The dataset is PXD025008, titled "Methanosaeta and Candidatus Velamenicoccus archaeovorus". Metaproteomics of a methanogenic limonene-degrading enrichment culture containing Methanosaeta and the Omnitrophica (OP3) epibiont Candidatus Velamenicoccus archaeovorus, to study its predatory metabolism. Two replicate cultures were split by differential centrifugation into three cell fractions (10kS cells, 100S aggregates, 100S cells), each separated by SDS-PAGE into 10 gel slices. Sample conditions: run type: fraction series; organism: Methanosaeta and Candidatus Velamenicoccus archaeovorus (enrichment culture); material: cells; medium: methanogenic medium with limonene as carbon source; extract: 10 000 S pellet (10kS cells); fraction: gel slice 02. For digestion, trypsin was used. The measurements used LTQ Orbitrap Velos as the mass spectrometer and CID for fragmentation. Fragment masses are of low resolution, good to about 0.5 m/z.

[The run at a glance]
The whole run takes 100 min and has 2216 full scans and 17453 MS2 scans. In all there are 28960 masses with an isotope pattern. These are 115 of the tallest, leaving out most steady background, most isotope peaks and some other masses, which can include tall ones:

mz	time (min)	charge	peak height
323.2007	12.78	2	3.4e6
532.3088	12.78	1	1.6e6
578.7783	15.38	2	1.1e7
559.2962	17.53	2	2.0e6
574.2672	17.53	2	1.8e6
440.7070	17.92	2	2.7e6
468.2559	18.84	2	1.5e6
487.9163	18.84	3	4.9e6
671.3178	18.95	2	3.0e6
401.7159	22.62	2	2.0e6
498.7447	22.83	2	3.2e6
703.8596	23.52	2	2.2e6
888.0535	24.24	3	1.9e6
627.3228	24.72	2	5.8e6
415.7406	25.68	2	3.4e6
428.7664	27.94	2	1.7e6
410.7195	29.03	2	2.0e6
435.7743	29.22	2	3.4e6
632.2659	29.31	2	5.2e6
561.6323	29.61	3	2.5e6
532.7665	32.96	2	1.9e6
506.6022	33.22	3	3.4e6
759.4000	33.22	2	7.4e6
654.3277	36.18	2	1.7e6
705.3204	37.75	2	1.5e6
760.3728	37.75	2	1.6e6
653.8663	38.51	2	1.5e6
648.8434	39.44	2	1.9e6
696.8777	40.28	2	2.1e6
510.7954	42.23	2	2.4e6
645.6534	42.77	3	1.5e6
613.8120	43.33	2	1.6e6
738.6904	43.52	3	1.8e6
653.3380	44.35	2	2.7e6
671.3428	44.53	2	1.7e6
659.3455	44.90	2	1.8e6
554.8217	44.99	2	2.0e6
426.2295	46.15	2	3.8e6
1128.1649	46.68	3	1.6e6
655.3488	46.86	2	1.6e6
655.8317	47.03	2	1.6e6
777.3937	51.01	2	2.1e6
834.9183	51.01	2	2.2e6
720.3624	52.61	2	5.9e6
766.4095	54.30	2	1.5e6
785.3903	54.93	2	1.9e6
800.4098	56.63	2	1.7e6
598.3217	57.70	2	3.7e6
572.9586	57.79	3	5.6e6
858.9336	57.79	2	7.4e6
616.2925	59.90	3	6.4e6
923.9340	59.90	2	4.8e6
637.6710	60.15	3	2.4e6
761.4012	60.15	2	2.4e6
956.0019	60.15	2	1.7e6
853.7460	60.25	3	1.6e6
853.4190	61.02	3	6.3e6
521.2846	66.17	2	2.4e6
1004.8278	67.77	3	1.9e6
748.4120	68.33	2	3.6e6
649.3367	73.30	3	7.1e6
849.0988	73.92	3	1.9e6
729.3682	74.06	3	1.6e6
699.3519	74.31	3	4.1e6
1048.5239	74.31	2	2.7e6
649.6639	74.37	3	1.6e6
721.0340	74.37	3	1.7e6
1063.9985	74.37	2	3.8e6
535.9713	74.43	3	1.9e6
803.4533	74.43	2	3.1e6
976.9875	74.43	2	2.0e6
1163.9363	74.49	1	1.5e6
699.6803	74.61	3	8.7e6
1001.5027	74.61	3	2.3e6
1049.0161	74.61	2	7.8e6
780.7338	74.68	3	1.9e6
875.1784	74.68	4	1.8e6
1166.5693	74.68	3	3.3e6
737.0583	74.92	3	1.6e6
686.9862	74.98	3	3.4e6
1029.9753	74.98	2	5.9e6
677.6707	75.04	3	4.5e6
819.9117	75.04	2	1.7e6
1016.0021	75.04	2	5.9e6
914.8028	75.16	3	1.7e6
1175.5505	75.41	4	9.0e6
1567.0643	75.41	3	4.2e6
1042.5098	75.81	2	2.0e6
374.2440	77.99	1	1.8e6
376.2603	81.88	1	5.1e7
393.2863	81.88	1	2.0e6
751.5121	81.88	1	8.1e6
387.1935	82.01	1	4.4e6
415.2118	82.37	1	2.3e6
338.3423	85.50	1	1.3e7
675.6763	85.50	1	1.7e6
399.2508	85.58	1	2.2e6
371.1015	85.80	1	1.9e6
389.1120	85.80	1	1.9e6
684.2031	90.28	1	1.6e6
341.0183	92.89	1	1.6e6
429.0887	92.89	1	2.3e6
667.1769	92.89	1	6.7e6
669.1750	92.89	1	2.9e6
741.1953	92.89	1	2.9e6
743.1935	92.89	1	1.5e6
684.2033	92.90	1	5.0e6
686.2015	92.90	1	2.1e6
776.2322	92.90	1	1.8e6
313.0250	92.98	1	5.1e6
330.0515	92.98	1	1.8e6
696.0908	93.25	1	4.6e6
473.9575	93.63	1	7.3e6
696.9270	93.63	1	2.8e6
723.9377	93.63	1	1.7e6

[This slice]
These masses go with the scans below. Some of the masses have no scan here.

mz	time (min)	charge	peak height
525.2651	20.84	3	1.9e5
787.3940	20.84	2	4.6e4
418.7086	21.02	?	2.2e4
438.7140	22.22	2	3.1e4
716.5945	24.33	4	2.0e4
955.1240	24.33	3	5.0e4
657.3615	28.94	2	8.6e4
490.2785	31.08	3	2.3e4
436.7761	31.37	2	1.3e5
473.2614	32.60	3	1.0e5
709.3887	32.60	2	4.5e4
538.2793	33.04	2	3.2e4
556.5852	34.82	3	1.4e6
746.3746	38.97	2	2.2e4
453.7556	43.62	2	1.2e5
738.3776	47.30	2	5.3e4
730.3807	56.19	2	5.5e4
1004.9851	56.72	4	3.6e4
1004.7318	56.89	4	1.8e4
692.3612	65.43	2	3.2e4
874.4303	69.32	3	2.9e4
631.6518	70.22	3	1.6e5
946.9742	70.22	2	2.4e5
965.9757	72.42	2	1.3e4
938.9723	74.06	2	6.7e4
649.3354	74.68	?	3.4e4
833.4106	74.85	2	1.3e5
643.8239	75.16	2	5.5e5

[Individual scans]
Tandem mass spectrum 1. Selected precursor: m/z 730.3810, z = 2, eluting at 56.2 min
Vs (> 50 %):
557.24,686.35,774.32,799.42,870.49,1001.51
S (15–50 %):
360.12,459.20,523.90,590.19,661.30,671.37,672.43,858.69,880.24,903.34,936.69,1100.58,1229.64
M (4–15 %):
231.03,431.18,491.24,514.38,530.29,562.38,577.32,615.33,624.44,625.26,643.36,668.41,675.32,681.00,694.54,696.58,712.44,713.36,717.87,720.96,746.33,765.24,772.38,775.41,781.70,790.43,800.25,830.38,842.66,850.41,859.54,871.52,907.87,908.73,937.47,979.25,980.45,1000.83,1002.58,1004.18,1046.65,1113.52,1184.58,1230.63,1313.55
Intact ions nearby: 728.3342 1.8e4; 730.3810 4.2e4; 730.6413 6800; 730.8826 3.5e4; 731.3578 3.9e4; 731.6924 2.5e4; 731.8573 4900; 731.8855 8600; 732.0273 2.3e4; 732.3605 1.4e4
Top hit: VMEVMAIEPLAEK (confidence 0.99)
Fragment matches:
557.24: y5
686.35: y6
799.42: y7
870.49: y8
1001.51: y9
1100.58: y10
1229.64: y11
615.33: y11^2
681.00: y12^2
231.03: b2
360.12: b3
459.20: b4
590.19: b5
661.30: b6
774.32: b7
903.34: b8
1113.52: b10
1184.58: b11
1313.55: b12
668.41: y6-H2O
643.36: b6-H2O
431.18: a4
562.38: a5
746.33: a7
775.41: b7 M+1
800.25: y7 M+1
871.52: y8 M+1
1002.58: y9 M+1
1230.63: y11 M+1

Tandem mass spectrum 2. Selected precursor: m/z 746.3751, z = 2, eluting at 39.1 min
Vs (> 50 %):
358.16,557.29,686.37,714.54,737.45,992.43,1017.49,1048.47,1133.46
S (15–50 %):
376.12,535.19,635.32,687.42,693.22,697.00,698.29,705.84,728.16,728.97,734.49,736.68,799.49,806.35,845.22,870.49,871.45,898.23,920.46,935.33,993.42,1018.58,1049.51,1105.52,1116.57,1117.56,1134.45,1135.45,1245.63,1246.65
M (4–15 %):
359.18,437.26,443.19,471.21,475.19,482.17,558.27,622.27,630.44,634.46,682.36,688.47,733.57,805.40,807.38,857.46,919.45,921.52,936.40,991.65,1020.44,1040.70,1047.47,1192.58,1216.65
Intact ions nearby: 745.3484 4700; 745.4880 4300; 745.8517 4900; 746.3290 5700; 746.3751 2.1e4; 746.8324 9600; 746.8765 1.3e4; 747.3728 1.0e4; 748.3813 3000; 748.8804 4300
Compared with scan 1, the neutral mass is about 31.99 Da heavier. Recurring here: scan 1's y5, y6, y7 and y8. Moved by the same mass: scan 1's b5 to 622.27, b6 to 693.22, b7 to 806.35, b8 to 935.33, b11 to 1216.65.
Top hit: VM(+15.99)EVM(+15.99)AIEPLAEK (confidence 0.99)
Fragment matches:
557.29: y5
686.37: y6
799.49: y7
870.49: y8
1017.49: y9
1116.57: y10
1245.63: y11
697.00: y12^2
376.12: b3
475.19: b4
622.27: b5
693.22: b6
806.35: b7
935.33: b8
1216.65: b11
443.19: y4-NH3
358.16: b3-H2O
737.45: precursor-H2O^2
359.18: b3-H2O M+1
558.27: y5 M+1
687.42: y6 M+1
807.38: b7 M+1
871.45: y8 M+1
936.40: b8 M+1
1018.58: y9 M+1
1117.56: y10 M+1
1246.65: y11 M+1

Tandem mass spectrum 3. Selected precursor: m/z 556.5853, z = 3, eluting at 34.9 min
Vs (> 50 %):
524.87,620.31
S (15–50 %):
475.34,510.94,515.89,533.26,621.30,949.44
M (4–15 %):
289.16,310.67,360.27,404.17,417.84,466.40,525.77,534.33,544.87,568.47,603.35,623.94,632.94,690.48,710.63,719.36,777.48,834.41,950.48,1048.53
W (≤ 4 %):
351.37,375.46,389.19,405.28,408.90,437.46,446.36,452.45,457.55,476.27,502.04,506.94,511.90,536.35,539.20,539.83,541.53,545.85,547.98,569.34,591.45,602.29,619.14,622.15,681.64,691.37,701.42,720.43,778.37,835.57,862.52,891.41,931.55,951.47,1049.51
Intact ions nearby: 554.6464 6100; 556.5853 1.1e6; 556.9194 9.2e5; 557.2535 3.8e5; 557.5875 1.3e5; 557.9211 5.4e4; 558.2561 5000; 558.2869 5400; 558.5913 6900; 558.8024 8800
Top hit: (+42.01)-MGATEAC(+71.04)LMNEEKK (confidence 0.99)
Fragment matches:
404.17: y3
719.36: y12^2
603.35: b6
389.19: b7^2
510.94: b9^2
632.94: b11^2
533.26: y4 or y8^2
405.28: y3 M+1

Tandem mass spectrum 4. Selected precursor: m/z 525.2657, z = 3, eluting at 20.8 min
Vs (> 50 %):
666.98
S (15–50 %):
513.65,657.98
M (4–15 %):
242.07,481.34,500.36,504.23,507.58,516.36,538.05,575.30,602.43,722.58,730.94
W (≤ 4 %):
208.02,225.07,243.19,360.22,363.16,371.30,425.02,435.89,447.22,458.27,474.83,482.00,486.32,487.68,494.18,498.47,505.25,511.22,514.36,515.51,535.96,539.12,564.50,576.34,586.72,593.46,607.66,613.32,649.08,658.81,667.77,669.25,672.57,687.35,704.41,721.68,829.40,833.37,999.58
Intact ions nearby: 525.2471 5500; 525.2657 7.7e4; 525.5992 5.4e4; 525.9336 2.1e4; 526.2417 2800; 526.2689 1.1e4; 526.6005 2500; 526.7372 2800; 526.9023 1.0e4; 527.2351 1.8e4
Top hit: LQEELKEEAGSGQR (confidence 0.99)
Fragment matches:
360.22: y3
447.22: y4
504.23: y5
575.30: y6
833.37: y8
481.34: y9^2
538.05: y10^2
602.43: y11^2
666.98: y12^2
730.94: y13^2
242.07: b2
613.32: b5
593.46: y11-H2O^2
657.98: y12-H2O^2
722.58: y13-NH3^2
225.07: b2-NH3
505.25: y5 M+1
576.34: y6 M+1

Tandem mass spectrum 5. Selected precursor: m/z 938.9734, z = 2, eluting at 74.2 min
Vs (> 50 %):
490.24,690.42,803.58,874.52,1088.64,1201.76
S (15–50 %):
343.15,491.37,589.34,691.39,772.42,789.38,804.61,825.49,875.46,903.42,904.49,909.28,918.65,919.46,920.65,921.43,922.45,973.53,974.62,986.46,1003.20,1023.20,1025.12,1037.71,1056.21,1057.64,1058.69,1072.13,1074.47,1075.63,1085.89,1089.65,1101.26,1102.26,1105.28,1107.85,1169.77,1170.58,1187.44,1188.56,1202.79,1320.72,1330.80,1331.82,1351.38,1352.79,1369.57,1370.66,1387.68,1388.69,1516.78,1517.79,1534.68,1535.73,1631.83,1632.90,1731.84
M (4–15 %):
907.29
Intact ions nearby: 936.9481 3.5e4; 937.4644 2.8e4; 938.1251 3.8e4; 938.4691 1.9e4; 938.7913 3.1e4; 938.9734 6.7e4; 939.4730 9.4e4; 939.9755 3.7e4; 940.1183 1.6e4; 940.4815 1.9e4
Top hit: NMDGEELDVALTVFPVK (confidence 0.99)
Fragment matches:
343.15: y3
490.24: y4
589.34: y5
690.42: y6
803.58: y7
874.52: y8
973.53: y9
1088.64: y10
1201.76: y11
1330.80: y12
1516.78: y14
789.38: b7
904.49: b8
1003.20: b9
1074.47: b10
1187.44: b11
1387.68: b13
1534.68: b14
772.42: b7-NH3
1170.58: b11-NH3
1369.57: b13-H2O
1631.83: y15 or b15
491.37: y4 M+1
691.39: y6 M+1
804.61: y7 M+1
875.46: y8 M+1
974.62: y9 M+1
1075.63: b10 M+1
1089.65: y10 M+1
1188.56: b11 M+1
1202.79: y11 M+1
1331.82: y12 M+1
1388.69: b13 M+1
1535.73: b14 M+1

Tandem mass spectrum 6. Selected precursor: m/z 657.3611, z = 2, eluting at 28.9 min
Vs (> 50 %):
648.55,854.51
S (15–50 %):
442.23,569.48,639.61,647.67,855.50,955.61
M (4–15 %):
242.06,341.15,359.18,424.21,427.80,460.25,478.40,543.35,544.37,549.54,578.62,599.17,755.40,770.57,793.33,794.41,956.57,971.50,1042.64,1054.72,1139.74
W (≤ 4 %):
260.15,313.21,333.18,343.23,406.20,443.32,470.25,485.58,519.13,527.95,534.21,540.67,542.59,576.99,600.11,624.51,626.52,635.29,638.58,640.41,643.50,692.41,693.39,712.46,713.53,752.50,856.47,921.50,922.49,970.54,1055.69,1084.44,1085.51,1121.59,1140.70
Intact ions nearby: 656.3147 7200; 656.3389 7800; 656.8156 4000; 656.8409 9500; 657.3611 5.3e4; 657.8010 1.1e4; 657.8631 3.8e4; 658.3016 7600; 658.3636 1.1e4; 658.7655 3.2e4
Top hit: TGTVTPNVGQAIR (confidence 0.99)
Fragment matches:
544.37: y5
643.50: y6
854.51: y8
427.80: y8^2
955.61: y9
1054.72: y10
260.15: b3
460.25: b5
770.57: b8
1139.74: b12
470.25: y4-NH3
569.48: y11-H2O^2
242.06: b3-H2O
442.23: b5-H2O
752.50: b8-H2O
1121.59: b12-H2O
648.55: precursor-H2O^2
443.32: b5-H2O M+1
855.50: y8 M+1
956.57: y9 M+1
1055.69: y10 M+1
1140.70: b12 M+1

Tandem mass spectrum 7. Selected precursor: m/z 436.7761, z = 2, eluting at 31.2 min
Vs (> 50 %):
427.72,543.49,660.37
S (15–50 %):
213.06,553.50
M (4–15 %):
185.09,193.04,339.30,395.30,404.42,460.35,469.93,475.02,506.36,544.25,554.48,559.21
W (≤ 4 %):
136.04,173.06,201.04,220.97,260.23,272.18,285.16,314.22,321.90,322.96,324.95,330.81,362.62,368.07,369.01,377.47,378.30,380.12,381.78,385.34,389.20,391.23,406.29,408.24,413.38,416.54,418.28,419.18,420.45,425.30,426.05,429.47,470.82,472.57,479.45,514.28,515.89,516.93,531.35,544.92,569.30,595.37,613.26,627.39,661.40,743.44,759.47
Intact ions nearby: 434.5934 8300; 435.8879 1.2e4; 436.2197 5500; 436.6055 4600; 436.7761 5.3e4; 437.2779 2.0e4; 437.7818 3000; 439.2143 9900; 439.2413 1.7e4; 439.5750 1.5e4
Top hit: IVTVAELK (confidence 0.99)
Fragment matches:
260.23: y2
460.35: y4
559.21: y5
660.37: y6
759.47: y7
213.06: b2
314.22: b3
413.38: b4
395.30: b4-H2O
185.09: a2
427.72: precursor-H2O^2
661.40: y6 M+1

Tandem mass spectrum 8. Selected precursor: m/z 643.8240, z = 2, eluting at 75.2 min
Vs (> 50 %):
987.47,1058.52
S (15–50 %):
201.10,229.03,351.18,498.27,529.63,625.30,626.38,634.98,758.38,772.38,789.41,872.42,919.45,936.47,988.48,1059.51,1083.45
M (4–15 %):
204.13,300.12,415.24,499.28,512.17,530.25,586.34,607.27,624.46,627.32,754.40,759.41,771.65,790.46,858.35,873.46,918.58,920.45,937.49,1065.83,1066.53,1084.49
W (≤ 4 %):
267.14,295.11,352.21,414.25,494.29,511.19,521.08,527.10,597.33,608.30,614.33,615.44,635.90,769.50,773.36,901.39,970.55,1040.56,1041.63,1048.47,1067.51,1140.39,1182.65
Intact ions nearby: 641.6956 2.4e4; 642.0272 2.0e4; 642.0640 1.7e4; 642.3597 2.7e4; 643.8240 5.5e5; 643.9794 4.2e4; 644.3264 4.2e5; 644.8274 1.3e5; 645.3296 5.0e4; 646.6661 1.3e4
Top hit: DLADNLFFFGK (confidence 0.99)
Fragment matches:
204.13: y2
351.18: y3
498.27: y4
758.38: y6
872.42: y7
987.47: y8
494.29: y8^2
1058.52: y9
529.63: y9^2
586.34: y10^2
229.03: b2
300.12: b3
415.24: b4
789.41: b7
936.47: b8
1083.45: b9
1140.39: b10
970.55: y8-NH3
1040.56: y9-H2O
511.19: b5-H2O
512.17: b5-NH3
625.30: b6-NH3
772.38: b7-NH3
919.45: b8-NH3
1066.53: b9-NH3
201.10: a2
614.33: a6
634.98: precursor-H2O^2
352.21: y3 M+1
499.28: y4 M+1
626.38: b6-NH3 M+1
759.41: y6 M+1
773.36: b7-NH3 M+1
790.46: b7 M+1
873.46: y7 M+1
920.45: b8-NH3 M+1
937.49: b8 M+1
988.48: y8 M+1
1059.51: y9 M+1
1067.51: b9-NH3 M+1
1084.49: b9 M+1

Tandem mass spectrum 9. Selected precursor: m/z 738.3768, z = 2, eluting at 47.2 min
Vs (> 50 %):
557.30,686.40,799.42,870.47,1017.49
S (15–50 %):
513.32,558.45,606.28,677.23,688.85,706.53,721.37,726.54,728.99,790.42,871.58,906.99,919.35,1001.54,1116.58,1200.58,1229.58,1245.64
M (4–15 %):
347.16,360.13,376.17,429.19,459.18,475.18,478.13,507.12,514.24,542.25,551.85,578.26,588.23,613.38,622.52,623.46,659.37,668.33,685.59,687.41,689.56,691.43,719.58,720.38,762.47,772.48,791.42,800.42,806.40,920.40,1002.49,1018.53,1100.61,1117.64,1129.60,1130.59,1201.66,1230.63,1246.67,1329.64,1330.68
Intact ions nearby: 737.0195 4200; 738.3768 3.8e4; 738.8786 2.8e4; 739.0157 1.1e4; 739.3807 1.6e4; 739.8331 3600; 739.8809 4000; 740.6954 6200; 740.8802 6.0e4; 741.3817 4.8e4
Compared with scan 2, the neutral mass is about 16.00 Da lighter. The peaks in common include that scan's y5, y6, y7, y8, y9, y10 and y11. Moved by the same mass: scan 2's b3 to 360.13, b4 to 459.18, b5 to 606.28, b6 to 677.23, b7 to 790.42.
Top hit: VMEVM(+15.99)AIEPLAEK (confidence 0.80) or VM(+15.99)EVMAIEPLAEK (confidence 0.20)
Fragment matches (best match):
347.16: y3
557.30: y5
686.40: y6
799.42: y7
870.47: y8
1017.49: y9
1116.58: y10
1245.64: y11
623.46: y11^2
688.85: y12^2
360.13: b3
459.18: b4
606.28: b5
677.23: b6
790.42: b7
919.35: b8
1129.60: b10
1200.58: b11
1329.64: b12
668.33: y6-H2O
588.23: b5-H2O
659.37: b6-H2O
772.48: b7-H2O
578.26: a5
558.45: y5 M+1
687.41: y6 M+1
791.42: b7 M+1
800.42: y7 M+1
871.58: y8 M+1
920.40: b8 M+1
1018.53: y9 M+1
1117.64: y10 M+1
1130.59: b10 M+1
1201.66: b11 M+1
1246.67: y11 M+1
1330.68: b12 M+1

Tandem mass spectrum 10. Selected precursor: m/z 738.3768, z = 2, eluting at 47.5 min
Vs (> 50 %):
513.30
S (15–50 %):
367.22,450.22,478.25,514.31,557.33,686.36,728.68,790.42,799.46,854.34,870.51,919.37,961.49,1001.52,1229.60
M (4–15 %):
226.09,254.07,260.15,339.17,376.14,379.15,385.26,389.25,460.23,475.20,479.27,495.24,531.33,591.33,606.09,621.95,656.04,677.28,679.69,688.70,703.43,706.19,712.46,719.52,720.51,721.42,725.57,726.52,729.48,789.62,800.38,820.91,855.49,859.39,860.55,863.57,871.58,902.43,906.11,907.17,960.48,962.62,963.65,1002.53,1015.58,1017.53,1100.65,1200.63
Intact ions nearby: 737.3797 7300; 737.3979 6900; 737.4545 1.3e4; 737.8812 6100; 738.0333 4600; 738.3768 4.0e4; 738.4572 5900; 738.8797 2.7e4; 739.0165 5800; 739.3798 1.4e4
Relative to scan 2, this peptide measures about 16.00 Da lighter. Shared peaks include that scan's b3, b4, y5, y6, y7 and y8. Moved by the same mass: scan 2's b6 to 677.28, b7 to 790.42, b8 to 919.37, b11 to 1200.63, y9 to 1001.52.
Top hit: VM(+15.99)EVMAIEPLAEK (confidence 0.99)
Fragment matches:
460.23: y4
557.33: y5
686.36: y6
799.46: y7
870.51: y8
1001.52: y9
1100.65: y10
1229.60: y11
376.14: b3
475.20: b4
677.28: b6
790.42: b7
919.37: b8
1200.63: b11
902.43: b8-NH3
800.38: y7 M+1
871.58: y8 M+1
1002.53: y9 M+1

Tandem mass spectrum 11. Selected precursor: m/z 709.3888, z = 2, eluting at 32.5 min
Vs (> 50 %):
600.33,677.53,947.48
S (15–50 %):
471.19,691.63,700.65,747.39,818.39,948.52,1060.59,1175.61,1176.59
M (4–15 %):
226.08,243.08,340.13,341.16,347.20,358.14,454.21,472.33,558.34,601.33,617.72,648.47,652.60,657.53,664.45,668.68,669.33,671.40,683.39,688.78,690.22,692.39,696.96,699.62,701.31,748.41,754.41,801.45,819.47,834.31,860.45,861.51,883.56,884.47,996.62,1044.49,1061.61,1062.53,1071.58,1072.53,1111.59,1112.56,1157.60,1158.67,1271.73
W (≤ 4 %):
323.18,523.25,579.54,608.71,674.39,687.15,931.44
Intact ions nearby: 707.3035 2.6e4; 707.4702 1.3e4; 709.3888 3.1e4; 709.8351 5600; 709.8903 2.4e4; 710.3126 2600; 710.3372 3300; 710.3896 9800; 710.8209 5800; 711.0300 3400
Top hit: NKDISLM(+15.99)PGVSIK (confidence 0.99)
Fragment matches:
347.20: y3
600.33: y6
747.39: y7
860.45: y8
947.48: y9
1060.59: y10
1175.61: y11
652.60: y12^2
243.08: b2
358.14: b3
471.19: b4
558.34: b5
671.40: b6
818.39: b7
1071.58: b10
1271.73: b12
1157.60: y11-H2O
226.08: b2-NH3
340.13: b3-H2O
454.21: b4-NH3
801.45: b7-NH3
700.65: precursor-H2O^2
701.31: precursor-NH3^2
472.33: b4 M+1
601.33: y6 M+1
748.41: y7 M+1
819.47: b7 M+1
861.51: y8 M+1
948.52: y9 M+1
1061.61: y10 M+1
1072.53: b10 M+1
1176.59: y11 M+1

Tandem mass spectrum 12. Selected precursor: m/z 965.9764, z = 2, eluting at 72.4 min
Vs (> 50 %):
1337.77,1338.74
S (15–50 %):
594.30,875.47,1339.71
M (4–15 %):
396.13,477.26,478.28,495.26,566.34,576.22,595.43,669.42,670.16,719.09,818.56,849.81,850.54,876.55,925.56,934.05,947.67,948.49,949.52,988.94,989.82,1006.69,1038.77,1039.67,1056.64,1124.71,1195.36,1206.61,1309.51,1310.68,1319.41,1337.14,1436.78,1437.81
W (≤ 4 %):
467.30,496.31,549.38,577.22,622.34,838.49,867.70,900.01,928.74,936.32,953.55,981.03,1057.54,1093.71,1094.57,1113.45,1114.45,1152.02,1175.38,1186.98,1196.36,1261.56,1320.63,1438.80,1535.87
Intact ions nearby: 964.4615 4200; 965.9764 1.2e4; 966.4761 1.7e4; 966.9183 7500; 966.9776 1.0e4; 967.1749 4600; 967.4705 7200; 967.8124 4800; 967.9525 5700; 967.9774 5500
Top hit: TMYVVPFSMGPVGSPFSK (confidence 0.99)
Fragment matches:
478.28: y4
622.34: y6
818.56: y8
875.47: y9
1337.77: y13
669.42: y13^2
1436.78: y14
1535.87: y15
396.13: b3
495.26: b4
594.30: b5
838.49: b7
925.56: b8
1056.64: b9
1113.45: b10
477.26: b4-H2O
576.22: b5-H2O
467.30: a4
566.34: a5
496.31: b4 M+1
577.22: b5-H2O M+1
595.43: b5 M+1
876.55: y9 M+1
1057.54: b9 M+1
1338.74: y13 M+1
1437.81: y14 M+1

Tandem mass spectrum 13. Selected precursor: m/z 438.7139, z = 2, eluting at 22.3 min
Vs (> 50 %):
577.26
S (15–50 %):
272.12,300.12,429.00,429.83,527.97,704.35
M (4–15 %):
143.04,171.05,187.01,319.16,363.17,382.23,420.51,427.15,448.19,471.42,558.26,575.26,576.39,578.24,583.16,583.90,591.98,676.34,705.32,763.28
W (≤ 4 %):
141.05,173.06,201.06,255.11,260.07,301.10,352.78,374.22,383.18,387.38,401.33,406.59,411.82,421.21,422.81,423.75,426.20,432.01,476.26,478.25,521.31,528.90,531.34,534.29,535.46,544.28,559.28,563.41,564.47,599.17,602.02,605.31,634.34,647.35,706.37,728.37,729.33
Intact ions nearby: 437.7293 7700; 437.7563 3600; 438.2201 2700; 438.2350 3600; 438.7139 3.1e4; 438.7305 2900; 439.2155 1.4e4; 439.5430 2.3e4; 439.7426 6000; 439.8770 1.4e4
Top hit: LWEEGSR (confidence 0.95)
Fragment matches:
319.16: y3
448.19: y4
577.26: y5
763.28: y6
300.12: b2
558.26: b4
272.12: a2
429.83: precursor-H2O^2
578.24: y5 M+1

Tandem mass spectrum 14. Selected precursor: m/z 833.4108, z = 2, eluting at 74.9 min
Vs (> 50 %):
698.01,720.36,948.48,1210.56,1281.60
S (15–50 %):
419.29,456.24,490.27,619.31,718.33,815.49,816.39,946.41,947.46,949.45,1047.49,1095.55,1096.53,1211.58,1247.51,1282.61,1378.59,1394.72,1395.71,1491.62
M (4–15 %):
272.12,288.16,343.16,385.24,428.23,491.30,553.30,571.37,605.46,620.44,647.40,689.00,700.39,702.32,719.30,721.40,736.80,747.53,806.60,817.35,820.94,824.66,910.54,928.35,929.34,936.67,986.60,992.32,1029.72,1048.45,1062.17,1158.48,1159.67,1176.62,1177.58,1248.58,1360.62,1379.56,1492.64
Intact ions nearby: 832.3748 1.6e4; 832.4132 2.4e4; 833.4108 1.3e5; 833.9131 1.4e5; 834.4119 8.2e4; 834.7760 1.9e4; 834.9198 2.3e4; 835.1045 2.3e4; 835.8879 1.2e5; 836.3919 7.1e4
Top hit: DGVIADFDITEAMLR (confidence 0.99)
Fragment matches:
288.16: y2
419.29: y3
490.27: y4
619.31: y5
720.36: y6
948.48: y8
1095.55: y9
1210.56: y10
1281.60: y11
1394.72: y12
698.01: y12^2
747.53: y13^2
272.12: b3
385.24: b4
456.24: b5
571.37: b6
718.33: b7
946.41: b9
1047.49: b10
1176.62: b11
1247.51: b12
1378.59: b13
1491.62: b14
702.32: y6-H2O
689.00: y12-H2O^2
553.30: b6-H2O
700.39: b7-H2O
928.35: b9-H2O
1158.48: b11-H2O
1360.62: b13-H2O
428.23: a5
815.49: y7-H2O or b8-H2O
491.30: y4 M+1
620.44: y5 M+1
719.30: b7 M+1
721.40: y6 M+1
947.46: b9 M+1
949.45: y8 M+1
1048.45: b10 M+1
1096.53: y9 M+1
1159.67: b11-H2O M+1
1177.58: b11 M+1
1211.58: y10 M+1
1248.58: b12 M+1
1282.61: y11 M+1
1379.56: b13 M+1
1395.71: y12 M+1
1492.64: b14 M+1

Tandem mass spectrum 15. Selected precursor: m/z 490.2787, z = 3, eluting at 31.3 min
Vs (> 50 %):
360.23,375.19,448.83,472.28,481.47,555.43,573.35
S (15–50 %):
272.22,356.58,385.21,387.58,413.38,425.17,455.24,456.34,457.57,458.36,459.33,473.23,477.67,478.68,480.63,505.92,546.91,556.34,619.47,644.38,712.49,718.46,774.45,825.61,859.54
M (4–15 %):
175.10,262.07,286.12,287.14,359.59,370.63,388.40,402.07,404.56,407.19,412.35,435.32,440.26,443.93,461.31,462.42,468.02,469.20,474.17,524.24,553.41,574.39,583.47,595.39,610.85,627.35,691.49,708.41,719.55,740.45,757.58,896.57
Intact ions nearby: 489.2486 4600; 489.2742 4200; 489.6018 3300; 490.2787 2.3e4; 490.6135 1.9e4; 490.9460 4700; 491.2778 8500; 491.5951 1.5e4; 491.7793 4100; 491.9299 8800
Top hit: KLNNLELANVQGR (confidence 0.99)
Fragment matches:
175.10: y1
360.23: y3
459.33: y4
573.35: y5
644.38: y6
757.58: y7
443.93: y8^2
583.47: b5
712.49: b6
825.61: b7
413.38: b7^2
896.57: b8
448.83: b8^2
505.92: b9^2
619.47: b11^2
555.43: b10^2 or y5-H2O
574.39: y5 M+1

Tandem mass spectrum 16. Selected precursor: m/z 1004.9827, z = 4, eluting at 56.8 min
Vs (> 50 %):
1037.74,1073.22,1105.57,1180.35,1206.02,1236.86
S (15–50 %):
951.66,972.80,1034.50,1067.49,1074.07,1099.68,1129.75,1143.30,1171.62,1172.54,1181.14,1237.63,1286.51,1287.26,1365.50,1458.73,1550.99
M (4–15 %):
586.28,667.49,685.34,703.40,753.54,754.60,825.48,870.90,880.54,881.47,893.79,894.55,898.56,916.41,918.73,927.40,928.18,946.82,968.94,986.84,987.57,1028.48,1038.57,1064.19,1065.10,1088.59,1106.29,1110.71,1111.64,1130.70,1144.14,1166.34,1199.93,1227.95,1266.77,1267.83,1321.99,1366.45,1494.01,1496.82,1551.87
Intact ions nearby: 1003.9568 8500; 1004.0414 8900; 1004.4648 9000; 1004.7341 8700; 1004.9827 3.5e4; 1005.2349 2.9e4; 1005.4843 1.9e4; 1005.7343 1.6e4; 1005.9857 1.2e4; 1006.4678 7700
Top hit: GSAGETSINVNAGESAVITIAATDTNNNVDKDYHPDQVK with an M+1 precursor (confidence 0.40) or GSAGETSINVNAGESAVITIAATDTNN(+0.98)NVDKDYHPDQVK (confidence 0.15) or GSAGETSINVNAGESAVITIAATDTN(+0.98)NNVDKDYHPDQVK (confidence 0.15)
Fragment matches (best match):
586.28: y5
951.66: y16^2
1037.74: y18^2
1073.22: y19^2
753.54: y20^3
1180.35: y21^2
1236.86: y22^2
1286.51: y23^2
1321.99: y24^2
1365.50: y25^2
972.80: y27^3
1494.01: y28^2
1550.99: y29^2
1034.50: y29^3
1067.49: y30^3
1105.57: y31^3
1143.30: y32^3
1206.02: y34^3
1267.83: y36^3
703.40: b8
916.41: b10
1111.64: y9-H2O
1064.19: y19-H2O^2
685.34: b8-H2O
898.56: b10-H2O
870.90: b19-H2O^2
927.40: b20-H2O^2
1129.75: y20^2 or y9

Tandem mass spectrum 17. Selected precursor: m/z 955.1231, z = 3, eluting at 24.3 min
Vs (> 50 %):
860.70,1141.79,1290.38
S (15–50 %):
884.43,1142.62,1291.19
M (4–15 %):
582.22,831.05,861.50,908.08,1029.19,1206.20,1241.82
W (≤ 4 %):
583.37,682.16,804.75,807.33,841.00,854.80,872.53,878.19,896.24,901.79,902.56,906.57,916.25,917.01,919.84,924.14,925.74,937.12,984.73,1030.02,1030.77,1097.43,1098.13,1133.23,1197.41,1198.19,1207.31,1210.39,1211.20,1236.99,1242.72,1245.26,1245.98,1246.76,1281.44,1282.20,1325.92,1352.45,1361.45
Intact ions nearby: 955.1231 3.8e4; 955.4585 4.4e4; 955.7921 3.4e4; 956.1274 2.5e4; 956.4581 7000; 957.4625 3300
Top hit: AAAAPAEPQPQPQEDAKEKTPETTSEAA (confidence 0.99)
Fragment matches:
1029.19: y19^2
1141.79: y21^2
1206.20: y22^2
1241.82: y23^2
1290.38: y24^2
860.70: y24^3
1325.92: y25^2
884.43: y25^3
582.22: b7
807.33: b9
583.37: b7 M+1

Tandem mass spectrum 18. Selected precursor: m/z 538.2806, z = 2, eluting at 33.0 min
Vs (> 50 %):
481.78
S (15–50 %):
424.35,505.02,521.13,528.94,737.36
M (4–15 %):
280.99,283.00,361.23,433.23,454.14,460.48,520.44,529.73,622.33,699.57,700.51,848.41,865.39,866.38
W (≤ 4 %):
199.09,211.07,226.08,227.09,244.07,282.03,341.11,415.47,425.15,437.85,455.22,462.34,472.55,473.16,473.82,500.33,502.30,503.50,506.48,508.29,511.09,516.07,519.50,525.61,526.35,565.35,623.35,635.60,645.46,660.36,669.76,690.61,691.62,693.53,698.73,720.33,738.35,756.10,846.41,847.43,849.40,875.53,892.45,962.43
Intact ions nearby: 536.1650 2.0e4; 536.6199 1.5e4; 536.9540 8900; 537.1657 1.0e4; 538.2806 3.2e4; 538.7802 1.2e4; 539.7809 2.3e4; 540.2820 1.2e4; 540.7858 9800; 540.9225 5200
Top hit: LPQDGGFSVR (confidence 0.99)
Fragment matches:
361.23: y3
508.29: y4
565.35: y5
283.00: y5^2
622.33: y6
737.36: y7
865.39: y8
433.23: y8^2
962.43: y9
481.78: y9^2
211.07: b2
454.14: b4
720.33: y7-NH3
848.41: y8-NH3
424.35: y8-H2O^2
455.22: b4 M+1
623.35: y6 M+1
738.35: y7 M+1
849.40: y8-NH3 M+1
866.38: y8 M+1

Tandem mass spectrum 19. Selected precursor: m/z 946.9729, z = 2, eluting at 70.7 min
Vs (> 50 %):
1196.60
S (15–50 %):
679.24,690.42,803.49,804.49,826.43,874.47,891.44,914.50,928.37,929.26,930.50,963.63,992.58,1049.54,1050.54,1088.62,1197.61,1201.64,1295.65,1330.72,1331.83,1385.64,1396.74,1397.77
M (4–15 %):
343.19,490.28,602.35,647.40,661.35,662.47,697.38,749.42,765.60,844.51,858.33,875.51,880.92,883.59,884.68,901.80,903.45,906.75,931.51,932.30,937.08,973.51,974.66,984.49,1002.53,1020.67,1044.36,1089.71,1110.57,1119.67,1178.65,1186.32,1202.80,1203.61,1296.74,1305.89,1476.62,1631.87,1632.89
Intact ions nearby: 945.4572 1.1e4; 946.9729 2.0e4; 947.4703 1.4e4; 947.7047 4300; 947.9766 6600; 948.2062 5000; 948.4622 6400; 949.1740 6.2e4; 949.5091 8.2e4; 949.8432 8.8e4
Compared with scan 5, this peptide measures about 16.00 Da heavier. The peaks in common include that scan's y4, y6, y7, y8, y9, y10, y11 and y12.
Top hit: NM(+15.99)DGEELDVALTVFPVK (confidence 0.99)
Fragment matches:
343.19: y3
490.28: y4
690.42: y6
803.49: y7
874.47: y8
973.51: y9
1088.62: y10
1201.64: y11
1330.72: y12
1631.87: y15
1385.64: b13-H2O
875.51: y8 M+1
974.66: y9 M+1
1089.71: y10 M+1
1202.80: y11 M+1
1331.83: y12 M+1
1632.89: y15 M+1

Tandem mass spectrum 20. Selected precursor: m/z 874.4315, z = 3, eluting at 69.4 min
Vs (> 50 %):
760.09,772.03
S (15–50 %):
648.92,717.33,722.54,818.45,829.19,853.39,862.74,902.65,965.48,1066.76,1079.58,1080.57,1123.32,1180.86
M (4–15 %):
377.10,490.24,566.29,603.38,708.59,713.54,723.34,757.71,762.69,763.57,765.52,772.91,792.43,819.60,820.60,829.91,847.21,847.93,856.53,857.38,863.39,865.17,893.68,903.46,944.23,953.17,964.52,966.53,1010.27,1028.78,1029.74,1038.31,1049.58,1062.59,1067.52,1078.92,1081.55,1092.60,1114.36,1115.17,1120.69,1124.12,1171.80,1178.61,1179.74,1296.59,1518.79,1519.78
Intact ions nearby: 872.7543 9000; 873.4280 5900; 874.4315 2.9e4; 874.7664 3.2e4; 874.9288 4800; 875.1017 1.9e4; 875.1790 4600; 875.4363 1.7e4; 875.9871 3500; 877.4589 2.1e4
Top hit: VYFRPETAQGM(+15.99)FVNFTNILDSR (confidence 0.99)
Fragment matches:
377.10: y3
490.24: y4
603.38: y5
717.33: y6
818.45: y7
965.48: y8
1079.58: y9
1178.61: y10
765.52: y13^2
865.17: y15^2
1028.78: y18^2
566.29: b4
792.43: b6
964.52: b8
1092.60: b9
1296.59: b11
648.92: b11^2
722.54: b12^2
772.03: b13^2
902.65: b15^2
953.17: b16^2
1010.27: b17^2
1066.76: b18^2
1123.32: b19^2
1180.86: b20^2
1062.59: y9-NH3
713.54: b12-H2O^2
829.19: b14^2 or y14^2
819.60: y7 M+1
966.53: y8 M+1
1080.57: y9 M+1

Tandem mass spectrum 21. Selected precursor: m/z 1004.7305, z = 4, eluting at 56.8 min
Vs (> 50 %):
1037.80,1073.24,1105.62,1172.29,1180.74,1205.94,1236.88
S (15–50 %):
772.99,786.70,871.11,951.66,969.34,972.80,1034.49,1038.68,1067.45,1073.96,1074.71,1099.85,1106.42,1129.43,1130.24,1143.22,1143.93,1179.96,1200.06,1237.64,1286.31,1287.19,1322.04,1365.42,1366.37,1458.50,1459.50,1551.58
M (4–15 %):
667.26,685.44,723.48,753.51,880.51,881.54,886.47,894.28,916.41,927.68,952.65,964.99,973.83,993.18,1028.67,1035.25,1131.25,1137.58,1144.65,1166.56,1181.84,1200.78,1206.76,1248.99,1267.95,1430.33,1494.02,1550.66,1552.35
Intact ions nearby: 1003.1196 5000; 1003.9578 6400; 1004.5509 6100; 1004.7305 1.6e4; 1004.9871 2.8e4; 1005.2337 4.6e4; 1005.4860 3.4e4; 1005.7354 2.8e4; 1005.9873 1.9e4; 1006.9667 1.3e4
Top hit: GSAGETSINVNAGESAVITIAATDTNNNVDKDYHPDQVK (confidence 0.99)
Fragment matches:
723.48: y6
886.47: y7
951.66: y16^2
1037.80: y18^2
1073.24: y19^2
753.51: y20^3
1179.96: y21^2
1236.88: y22^2
1286.31: y23^2
1322.04: y24^2
1365.42: y25^2
1458.50: y27^2
972.80: y27^3
1494.02: y28^2
1550.66: y29^2
1034.49: y29^3
1067.45: y30^3
1105.62: y31^3
1143.22: y32^3
1172.29: y33^3
1205.94: y34^3
1267.95: y36^3
916.41: b10
871.11: b19-H2O^2
927.68: b20-H2O^2
1129.43: y9 or y20^2

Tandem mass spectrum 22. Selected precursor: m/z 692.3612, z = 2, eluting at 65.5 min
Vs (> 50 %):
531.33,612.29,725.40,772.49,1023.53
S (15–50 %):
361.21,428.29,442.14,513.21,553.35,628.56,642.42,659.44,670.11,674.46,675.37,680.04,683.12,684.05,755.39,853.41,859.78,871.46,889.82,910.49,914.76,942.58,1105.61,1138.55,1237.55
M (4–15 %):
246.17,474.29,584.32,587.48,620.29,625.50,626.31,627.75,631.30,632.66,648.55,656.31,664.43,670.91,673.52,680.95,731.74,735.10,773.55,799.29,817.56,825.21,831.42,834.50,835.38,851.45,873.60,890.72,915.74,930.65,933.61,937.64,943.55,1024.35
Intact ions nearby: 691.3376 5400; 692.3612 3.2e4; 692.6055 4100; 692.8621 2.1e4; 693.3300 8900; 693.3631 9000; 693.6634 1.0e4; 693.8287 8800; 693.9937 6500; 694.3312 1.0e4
Top hit: DYYAVLQGLDVK (confidence 0.99)
Fragment matches:
246.17: y2
361.21: y3
474.29: y4
531.33: y5
659.44: y6
772.49: y7
871.46: y8
942.58: y9
1105.61: y10
553.35: y10^2
442.14: b3
513.21: b4
612.29: b5
725.40: b6
853.41: b7
910.49: b8
1023.53: b9
1138.55: b10
1237.55: b11
835.38: b7-H2O
584.32: a5
683.12: precursor-H2O^2
773.55: y7 M+1
943.55: y9 M+1
1024.35: b9 M+1

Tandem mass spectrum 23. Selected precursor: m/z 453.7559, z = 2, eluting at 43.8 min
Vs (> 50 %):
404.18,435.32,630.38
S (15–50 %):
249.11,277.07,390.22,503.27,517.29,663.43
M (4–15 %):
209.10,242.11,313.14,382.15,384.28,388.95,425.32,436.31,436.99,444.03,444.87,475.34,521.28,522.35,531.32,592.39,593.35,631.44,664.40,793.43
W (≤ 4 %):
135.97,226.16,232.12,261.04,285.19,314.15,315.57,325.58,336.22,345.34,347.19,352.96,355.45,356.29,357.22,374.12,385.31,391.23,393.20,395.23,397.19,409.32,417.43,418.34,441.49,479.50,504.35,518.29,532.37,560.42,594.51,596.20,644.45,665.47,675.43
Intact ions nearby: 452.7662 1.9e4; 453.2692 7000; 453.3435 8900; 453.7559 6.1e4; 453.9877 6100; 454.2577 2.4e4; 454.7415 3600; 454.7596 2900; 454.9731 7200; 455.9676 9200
Top hit: IYLLGDGR (confidence 0.99)
Fragment matches:
232.12: y2
347.19: y3
404.18: y4
517.29: y5
630.38: y6
793.43: y7
277.07: b2
390.22: b3
503.27: b4
560.42: b5
675.43: b6
249.11: a2
475.34: a4
135.97: imm Y
391.23: b3 M+1
504.35: b4 M+1
518.29: y5 M+1
631.44: y6 M+1

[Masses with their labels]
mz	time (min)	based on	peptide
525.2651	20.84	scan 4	LQEELKEEAGSGQR
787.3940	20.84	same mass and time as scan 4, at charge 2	LQEELKEEAGSGQR
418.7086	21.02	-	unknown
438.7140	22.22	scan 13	LWEEGSR
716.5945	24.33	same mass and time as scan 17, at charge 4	AAAAPAEPQPQPQEDAKEKTPETTSEAA
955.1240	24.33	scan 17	AAAAPAEPQPQPQEDAKEKTPETTSEAA
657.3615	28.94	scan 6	TGTVTPNVGQAIR
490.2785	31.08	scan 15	KLNNLELANVQGR
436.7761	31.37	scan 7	IVTVAELK
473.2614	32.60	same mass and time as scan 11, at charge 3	NKDISLM(+15.99)PGVSIK
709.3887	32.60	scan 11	NKDISLM(+15.99)PGVSIK
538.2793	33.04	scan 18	LPQDGGFSVR
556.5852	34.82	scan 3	(+42.01)-MGATEAC(+71.04)LMNEEKK
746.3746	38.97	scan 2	VM(+15.99)EVM(+15.99)AIEPLAEK
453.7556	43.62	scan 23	IYLLGDGR
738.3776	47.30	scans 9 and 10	VM(+15.99)EVMAIEPLAEK
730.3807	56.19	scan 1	VMEVMAIEPLAEK
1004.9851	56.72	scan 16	GSAGETSINVNAGESAVITIAATDTNNNVDKDYHPDQVK with an M+1 precursor (only a guess)
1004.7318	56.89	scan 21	GSAGETSINVNAGESAVITIAATDTNNNVDKDYHPDQVK
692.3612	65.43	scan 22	DYYAVLQGLDVK
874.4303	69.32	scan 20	VYFRPETAQGM(+15.99)FVNFTNILDSR
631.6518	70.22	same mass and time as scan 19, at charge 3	NM(+15.99)DGEELDVALTVFPVK
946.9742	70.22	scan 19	NM(+15.99)DGEELDVALTVFPVK
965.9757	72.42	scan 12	TMYVVPFSMGPVGSPFSK
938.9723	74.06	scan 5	NMDGEELDVALTVFPVK
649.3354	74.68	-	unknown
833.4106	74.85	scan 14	DGVIADFDITEAMLR
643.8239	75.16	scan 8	DLADNLFFFGK